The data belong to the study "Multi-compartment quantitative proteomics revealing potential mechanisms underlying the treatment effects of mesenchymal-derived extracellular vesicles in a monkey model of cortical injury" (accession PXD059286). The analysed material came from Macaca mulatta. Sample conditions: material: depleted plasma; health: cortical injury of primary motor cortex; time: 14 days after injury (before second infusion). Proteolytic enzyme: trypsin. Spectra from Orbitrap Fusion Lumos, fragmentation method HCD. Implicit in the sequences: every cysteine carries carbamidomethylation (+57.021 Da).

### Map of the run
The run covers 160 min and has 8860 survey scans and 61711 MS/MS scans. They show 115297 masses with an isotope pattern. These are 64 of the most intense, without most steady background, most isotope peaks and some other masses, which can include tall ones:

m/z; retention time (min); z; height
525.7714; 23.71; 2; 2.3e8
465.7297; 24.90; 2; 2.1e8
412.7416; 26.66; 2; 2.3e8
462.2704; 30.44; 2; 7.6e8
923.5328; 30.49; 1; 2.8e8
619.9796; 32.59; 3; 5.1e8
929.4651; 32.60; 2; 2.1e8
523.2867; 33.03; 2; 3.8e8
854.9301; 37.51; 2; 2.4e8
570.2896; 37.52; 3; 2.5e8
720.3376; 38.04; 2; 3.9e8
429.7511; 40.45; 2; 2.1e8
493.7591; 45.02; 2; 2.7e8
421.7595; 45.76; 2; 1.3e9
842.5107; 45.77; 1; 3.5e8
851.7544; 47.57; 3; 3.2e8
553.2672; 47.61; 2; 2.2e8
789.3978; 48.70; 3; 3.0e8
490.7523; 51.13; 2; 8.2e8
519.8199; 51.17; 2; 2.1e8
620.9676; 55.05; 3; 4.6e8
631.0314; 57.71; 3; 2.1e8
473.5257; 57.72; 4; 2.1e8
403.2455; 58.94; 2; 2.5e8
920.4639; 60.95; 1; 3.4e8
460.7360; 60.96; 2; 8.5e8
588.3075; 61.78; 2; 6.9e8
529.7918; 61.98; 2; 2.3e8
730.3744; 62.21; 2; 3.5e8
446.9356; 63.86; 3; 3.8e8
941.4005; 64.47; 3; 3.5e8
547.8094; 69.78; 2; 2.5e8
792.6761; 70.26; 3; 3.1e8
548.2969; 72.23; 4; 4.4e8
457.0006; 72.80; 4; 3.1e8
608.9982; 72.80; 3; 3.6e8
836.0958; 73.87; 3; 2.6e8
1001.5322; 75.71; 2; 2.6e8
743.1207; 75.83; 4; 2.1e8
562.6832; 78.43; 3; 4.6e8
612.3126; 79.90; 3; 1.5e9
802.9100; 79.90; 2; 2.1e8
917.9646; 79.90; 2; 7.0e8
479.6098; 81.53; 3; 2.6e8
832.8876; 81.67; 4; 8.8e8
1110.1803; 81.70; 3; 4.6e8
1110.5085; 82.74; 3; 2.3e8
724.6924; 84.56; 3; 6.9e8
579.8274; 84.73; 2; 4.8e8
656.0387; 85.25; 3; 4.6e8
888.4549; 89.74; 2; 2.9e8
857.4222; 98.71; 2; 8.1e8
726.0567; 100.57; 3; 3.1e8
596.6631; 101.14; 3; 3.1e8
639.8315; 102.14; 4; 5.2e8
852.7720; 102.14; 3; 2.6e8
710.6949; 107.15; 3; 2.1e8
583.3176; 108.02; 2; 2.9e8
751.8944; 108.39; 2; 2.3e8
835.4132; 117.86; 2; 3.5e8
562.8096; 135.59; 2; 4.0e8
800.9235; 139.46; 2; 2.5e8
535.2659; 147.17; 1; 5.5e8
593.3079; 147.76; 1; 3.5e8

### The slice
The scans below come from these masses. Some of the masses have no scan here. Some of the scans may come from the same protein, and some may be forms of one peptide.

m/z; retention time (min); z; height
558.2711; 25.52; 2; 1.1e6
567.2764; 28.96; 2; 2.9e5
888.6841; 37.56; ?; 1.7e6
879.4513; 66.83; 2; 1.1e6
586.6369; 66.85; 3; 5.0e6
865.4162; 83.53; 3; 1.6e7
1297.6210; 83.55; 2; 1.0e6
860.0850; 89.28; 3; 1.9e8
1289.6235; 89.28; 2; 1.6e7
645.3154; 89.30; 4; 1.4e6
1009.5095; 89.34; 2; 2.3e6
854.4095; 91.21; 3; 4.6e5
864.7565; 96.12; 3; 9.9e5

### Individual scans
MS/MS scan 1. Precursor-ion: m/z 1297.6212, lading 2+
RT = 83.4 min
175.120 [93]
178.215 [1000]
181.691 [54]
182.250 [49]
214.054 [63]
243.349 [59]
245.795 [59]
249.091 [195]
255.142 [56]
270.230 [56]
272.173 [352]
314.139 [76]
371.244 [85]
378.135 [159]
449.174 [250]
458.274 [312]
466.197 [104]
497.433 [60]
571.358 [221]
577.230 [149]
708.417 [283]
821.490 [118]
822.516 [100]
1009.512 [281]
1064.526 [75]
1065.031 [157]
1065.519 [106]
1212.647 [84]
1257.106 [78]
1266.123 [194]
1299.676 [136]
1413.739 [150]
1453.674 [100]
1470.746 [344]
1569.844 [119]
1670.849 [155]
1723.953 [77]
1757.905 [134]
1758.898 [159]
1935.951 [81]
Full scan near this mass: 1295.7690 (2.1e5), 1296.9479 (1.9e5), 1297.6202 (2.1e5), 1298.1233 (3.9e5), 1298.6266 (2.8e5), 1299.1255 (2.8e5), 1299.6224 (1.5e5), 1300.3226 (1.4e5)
Peptide call: TM[Oxidation]EAQPYSTVGNSNNYLHLSVPR [99%]
Peaks accounted for: y1 at 175.12 | b2 at 249.09 | y2-NH3 at 255.14 | y2 at 272.17 | b3-CH4SO at 314.14 | y3 at 371.24 | b3 at 378.14 | b4 at 449.17 | y4 at 458.27 | y5 at 571.36 | b5 at 577.23 | y6 at 708.42 | y7 at 821.49 | y18++ at 1009.51 | y19-H2O++ at 1064.53 | y19-NH3++ at 1065.03 | y10 at 1212.65 | y11 at 1299.68 | y12 at 1413.74 | y13 at 1470.75 | y14 at 1569.84 | y15 at 1670.85 | y16 at 1757.91 | y16 iso1 at 1758.90

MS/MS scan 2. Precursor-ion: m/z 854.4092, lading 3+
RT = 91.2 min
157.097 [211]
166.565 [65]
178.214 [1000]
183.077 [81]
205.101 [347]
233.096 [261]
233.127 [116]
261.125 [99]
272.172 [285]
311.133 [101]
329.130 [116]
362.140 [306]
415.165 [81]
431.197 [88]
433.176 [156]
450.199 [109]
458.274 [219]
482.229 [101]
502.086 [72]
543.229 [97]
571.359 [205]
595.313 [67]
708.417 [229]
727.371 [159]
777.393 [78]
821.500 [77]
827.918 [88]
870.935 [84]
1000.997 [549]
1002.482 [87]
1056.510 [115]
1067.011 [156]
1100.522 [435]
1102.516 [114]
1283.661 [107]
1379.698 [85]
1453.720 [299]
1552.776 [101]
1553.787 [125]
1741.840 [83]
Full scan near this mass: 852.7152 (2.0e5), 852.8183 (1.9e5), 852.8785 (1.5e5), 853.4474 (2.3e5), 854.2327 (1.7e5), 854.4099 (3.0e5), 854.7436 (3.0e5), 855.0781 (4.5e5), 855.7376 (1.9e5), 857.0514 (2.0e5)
Peptide call: TMEAQPYSTVGN[Ammonia-loss]SNNYLHLSVPR [25%] or TMEAQPYSTVGNSN[Ammonia-loss]NYLHLSVPR [25%] or TMEAQPYSTVGNSNN[Ammonia-loss]YLHLSVPR [25%] or another sequence or form [25%]
Peaks accounted for (best match): internal VG at 157.10 | a2 at 205.10 | b2 at 233.10 | internal PY-CO at 233.13 | internal PY at 261.13 | y2 at 272.17 | b3 at 362.14 | b4-H2O at 415.17 | b4 at 433.18 | y4 at 458.27 | b5-H2O at 543.23 | y5 at 571.36 | y6 at 708.42 | y13++ at 727.37 | y7 at 821.50 | y16++ at 870.94 | y18++ at 1001.00 | y19-NH3++ at 1056.51 | y13 at 1453.72 | y14 at 1552.78 | y14 iso1 at 1553.79

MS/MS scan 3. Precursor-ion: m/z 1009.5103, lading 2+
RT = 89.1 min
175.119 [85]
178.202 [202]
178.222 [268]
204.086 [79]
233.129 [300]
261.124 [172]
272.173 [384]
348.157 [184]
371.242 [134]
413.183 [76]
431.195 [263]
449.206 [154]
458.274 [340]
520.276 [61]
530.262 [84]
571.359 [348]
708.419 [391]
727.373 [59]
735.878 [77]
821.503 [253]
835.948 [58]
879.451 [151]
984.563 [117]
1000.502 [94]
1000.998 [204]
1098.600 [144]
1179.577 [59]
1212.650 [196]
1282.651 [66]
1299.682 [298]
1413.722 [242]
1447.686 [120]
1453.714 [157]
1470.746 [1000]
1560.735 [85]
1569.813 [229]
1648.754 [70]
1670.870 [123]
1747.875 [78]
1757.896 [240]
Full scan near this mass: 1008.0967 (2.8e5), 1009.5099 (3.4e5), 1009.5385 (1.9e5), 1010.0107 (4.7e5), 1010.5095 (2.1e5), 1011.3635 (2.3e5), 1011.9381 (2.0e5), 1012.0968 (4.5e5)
Against scan 1, this peptide measures about 576.22 Da lighter. Recurring here: that scan's y7, y10, y11, y12, y13, y14, y15 and y16.
Peptide call: PYSTVGNSNNYLHLSVPR [99%]
Peaks accounted for: y1 at 175.12 | a2 at 233.13 | b2 at 261.12 | y2 at 272.17 | b3 at 348.16 | y3 at 371.24 | b4-H2O at 431.20 | b4 at 449.21 | y4 at 458.27 | b5-H2O at 530.26 | y5 at 571.36 | y6 at 708.42 | y13-NH3++ at 727.37 | y13++ at 735.88 | y7 at 821.50 | y16++ at 879.45 | y8 at 984.56 | prec-H2O++ at 1000.50 | prec-NH3++ at 1001.00 | y9 at 1098.60 | y10 at 1212.65 | y11-NH3 at 1282.65 | y11 at 1299.68 | y12 at 1413.72 | y13-NH3 at 1453.71 | y13 at 1470.75 | b14 at 1560.74 | y14 at 1569.81 | y15 at 1670.87 | y16 at 1757.90

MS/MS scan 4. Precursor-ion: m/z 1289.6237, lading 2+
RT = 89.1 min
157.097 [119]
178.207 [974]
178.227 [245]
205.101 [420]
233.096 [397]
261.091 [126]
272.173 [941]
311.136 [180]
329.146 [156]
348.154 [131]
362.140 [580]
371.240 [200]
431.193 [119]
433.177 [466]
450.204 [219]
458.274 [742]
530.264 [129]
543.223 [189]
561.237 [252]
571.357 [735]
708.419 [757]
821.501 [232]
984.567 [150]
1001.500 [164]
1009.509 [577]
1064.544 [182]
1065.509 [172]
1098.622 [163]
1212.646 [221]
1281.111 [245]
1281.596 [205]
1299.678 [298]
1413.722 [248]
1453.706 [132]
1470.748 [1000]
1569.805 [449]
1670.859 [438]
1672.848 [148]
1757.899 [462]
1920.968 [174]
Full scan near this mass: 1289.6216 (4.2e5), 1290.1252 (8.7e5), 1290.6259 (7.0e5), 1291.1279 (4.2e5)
Compared with scan 1, this peptide measures about 15.99 Da lighter. The peaks in common include scan 1's y7, y10, y11, y12, y13, y15, y16 and y18++. Moved by the same mass: that scan's b2 to 233.10, b3 to 362.14, b4 to 433.18, b5 to 561.24.
Peptide call: TMEAQPYSTVGNSNNYLHLSVPR [99%]
Peaks accounted for: internal VG at 157.10 | a2 at 205.10 | b2 at 233.10 | internal ME at 261.09 | y2 at 272.17 | internal EAQ-H2O at 311.14 | internal EAQ at 329.15 | internal PYS at 348.15 | b3 at 362.14 | y3 at 371.24 | b4 at 433.18 | y4 at 458.27 | b5-H2O at 543.22 | b5 at 561.24 | y5 at 571.36 | y6 at 708.42 | y7 at 821.50 | y8 at 984.57 | y18++ at 1009.51 | y19-H2O++ at 1064.54 | y9 at 1098.62 | y10 at 1212.65 | prec-NH3++ at 1281.11 | y11 at 1299.68 | y12 at 1413.72 | y13-NH3 at 1453.71 | y13 at 1470.75 | y14 at 1569.81 | y15 at 1670.86 | y16 at 1757.90 | y17 at 1920.97

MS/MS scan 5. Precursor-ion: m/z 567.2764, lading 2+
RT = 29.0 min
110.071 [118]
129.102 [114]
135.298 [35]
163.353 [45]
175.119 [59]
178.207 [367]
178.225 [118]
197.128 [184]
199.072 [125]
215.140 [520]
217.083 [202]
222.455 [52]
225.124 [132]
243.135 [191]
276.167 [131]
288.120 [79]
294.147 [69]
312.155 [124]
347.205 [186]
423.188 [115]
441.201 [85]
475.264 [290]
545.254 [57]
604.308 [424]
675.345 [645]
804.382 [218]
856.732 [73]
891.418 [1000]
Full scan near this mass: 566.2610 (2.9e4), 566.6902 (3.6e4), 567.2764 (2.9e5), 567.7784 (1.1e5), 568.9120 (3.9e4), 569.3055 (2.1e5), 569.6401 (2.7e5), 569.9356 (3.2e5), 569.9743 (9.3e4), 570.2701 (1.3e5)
Peptide call: ELSEAEQATR [99%]
Peaks accounted for: y1 at 175.12 | internal SE-H2O at 199.07 | a2 at 215.14 | internal SE at 217.08 | b2-H2O at 225.12 | b2 at 243.14 | y2 at 276.17 | internal SEA at 288.12 | y5-NH3++ at 294.15 | b3-H2O at 312.16 | y3 at 347.21 | b4-H2O at 441.20 | y4 at 475.26 | y5 at 604.31 | y6 at 675.35 | y7 at 804.38 | y8 at 891.42

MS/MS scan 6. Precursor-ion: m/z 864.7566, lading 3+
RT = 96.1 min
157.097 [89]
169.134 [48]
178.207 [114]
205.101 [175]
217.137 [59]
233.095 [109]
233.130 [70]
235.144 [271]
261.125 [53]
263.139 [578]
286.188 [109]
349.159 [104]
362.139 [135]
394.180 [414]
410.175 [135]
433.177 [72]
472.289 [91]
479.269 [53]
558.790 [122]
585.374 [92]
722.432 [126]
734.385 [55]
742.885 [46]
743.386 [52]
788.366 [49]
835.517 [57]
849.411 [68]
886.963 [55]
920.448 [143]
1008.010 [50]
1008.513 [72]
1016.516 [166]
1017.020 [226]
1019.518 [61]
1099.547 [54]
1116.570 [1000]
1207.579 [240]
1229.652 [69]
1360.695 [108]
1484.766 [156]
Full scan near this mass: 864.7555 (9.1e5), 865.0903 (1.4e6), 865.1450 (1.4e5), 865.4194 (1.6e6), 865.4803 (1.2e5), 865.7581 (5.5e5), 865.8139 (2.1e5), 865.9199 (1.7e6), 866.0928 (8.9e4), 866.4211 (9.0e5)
Peptide call: TMEAQPYSTVGNSNNYLHLSVPR[Methyl] [40%] or another sequence or form [60%]
Peaks accounted for: a2 at 205.10 | b2 at 233.10 | y2 at 286.19 | b3 at 362.14 | b4 at 433.18 | y4 at 472.29 | y5 at 585.37 | y6 at 722.43 | y13++ at 742.89 | y13++ iso1 at 743.39 | y7 at 835.52 | y18-NH3++ at 1008.01 | y18-NH3++ iso1 at 1008.51 | y18++ at 1016.52 | y18++ iso1 at 1017.02 | y13 at 1484.77

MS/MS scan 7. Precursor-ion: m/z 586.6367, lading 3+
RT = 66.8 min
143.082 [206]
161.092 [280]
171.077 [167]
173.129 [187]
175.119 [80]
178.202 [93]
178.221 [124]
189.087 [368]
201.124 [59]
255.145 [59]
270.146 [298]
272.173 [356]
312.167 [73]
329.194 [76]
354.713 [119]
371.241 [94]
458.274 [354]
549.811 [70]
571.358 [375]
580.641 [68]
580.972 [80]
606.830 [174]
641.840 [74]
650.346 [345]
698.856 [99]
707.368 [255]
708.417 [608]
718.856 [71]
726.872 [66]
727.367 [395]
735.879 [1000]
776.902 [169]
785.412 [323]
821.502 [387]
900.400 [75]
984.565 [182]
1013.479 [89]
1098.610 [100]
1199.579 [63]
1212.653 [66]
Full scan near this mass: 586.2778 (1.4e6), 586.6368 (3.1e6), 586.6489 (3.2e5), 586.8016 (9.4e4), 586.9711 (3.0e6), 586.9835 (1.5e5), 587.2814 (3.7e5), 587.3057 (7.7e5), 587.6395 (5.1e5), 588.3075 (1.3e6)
Against scan 3, this peptide measures about 260.12 Da lighter. Shared peaks include that scan's y4, y5, y6, y7, y8, y9, y10 and y13++. Shifted by that mass: scan 3's b4 to 189.09 (b2 here).
Peptide call: STVGNSNNYLHLSVPR [99%]
Peaks accounted for: a2 at 161.09 | b2-H2O at 171.08 | internal TV-CO at 173.13 | y1 at 175.12 | b2 at 189.09 | internal TV at 201.12 | y2-NH3 at 255.15 | b3-H2O at 270.15 | y2 at 272.17 | y6++ at 354.71 | y3 at 371.24 | y4 at 458.27 | y9++ at 549.81 | y5 at 571.36 | y10++ at 606.83 | y11++ at 650.35 | y12-NH3++ at 698.86 | y12++ at 707.37 | y6 at 708.42 | y13-H2O++ at 726.87 | y13-NH3++ at 727.37 | y13++ at 735.88 | y14-NH3++ at 776.90 | y14++ at 785.41 | y7 at 821.50 | y8 at 984.57 | y9 at 1098.61 | y10 at 1212.65

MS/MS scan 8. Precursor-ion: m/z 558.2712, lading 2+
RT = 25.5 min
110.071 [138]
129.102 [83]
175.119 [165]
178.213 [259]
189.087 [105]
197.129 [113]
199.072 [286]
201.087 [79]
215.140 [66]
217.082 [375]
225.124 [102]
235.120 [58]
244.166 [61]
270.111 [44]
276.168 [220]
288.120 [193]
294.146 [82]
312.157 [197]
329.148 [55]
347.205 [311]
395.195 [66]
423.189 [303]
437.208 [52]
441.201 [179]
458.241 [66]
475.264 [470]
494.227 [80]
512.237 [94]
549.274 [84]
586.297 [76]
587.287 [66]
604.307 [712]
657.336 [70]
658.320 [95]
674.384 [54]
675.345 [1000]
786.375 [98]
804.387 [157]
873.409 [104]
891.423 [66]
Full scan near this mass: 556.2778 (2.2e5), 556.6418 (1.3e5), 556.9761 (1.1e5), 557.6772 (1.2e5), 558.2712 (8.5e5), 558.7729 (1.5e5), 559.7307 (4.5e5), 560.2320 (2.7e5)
Against scan 5, this peptide measures about 18.01 Da lighter. Shared peaks include scan 5's y1, y2, y3, y4, y5, y6, y7 and y8. Moved by the same mass: scan 5's b2 to 225.12.
Peptide call: [Glu->pyro-Glu]-ELSEAEQATR [75%] or another sequence or form [25%]
Peaks accounted for: y1 at 175.12 | internal SE-CO at 189.09 | a2 at 197.13 | internal SE-H2O at 199.07 | internal EA at 201.09 | internal SE at 217.08 | b2 at 225.12 | internal SEA-H2O at 270.11 | y2 at 276.17 | internal SEA at 288.12 | b3-H2O at 294.15 | b3 at 312.16 | internal AEQ at 329.15 | y3 at 347.21 | b4-H2O at 423.19 | y8-H2O++ at 437.21 | b4 at 441.20 | y4-NH3 at 458.24 | y4 at 475.26 | b5-H2O at 494.23 | b5 at 512.24 | y5-H2O at 586.30 | y5 at 604.31 | y6-H2O at 657.34 | y6-NH3 at 658.32 | y6 at 675.35 | y7-H2O at 786.38 | y7 at 804.39 | y8-H2O at 873.41 | y8 at 891.42

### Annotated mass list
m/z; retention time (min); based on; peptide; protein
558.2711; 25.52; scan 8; [Glu->pyro-Glu]-ELSEAEQATR (uncertain); Complement C3 (H9EXI6), if the peptide is right
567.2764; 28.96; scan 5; ELSEAEQATR; Complement C3 (H9EXI6)
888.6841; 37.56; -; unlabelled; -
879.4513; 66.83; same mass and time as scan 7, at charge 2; STVGNSNNYLHLSVPR; Complement C3 (H9EXI6)
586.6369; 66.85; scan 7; STVGNSNNYLHLSVPR; Complement C3 (H9EXI6)
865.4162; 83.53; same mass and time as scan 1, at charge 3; TM[Oxidation]EAQPYSTVGNSNNYLHLSVPR; Complement C3 (H9EXI6)
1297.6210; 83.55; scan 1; TM[Oxidation]EAQPYSTVGNSNNYLHLSVPR; Complement C3 (H9EXI6)
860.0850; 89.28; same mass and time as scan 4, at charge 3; TMEAQPYSTVGNSNNYLHLSVPR; Complement C3 (H9EXI6)
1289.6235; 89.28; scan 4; TMEAQPYSTVGNSNNYLHLSVPR; Complement C3 (H9EXI6)
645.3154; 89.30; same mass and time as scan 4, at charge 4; TMEAQPYSTVGNSNNYLHLSVPR; Complement C3 (H9EXI6)
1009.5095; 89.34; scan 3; PYSTVGNSNNYLHLSVPR; Complement C3 (H9EXI6)
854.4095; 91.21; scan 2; TMEAQPYSTVGN[Ammonia-loss]SNNYLHLSVPR (only a guess); Complement C3 (H9EXI6), if the peptide is right
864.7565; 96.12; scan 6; TMEAQPYSTVGNSNNYLHLSVPR[Methyl] (only a guess); Complement C3 (H9EXI6), if the peptide is right

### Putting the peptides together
- Scans 1, 3, 4, 5 and 7: 4 peptides of Complement C3 (C3, H9EXI6). These scans cover residues 430-462 of its 1663 residues. Scans 2, 6 and 8 may belong here too.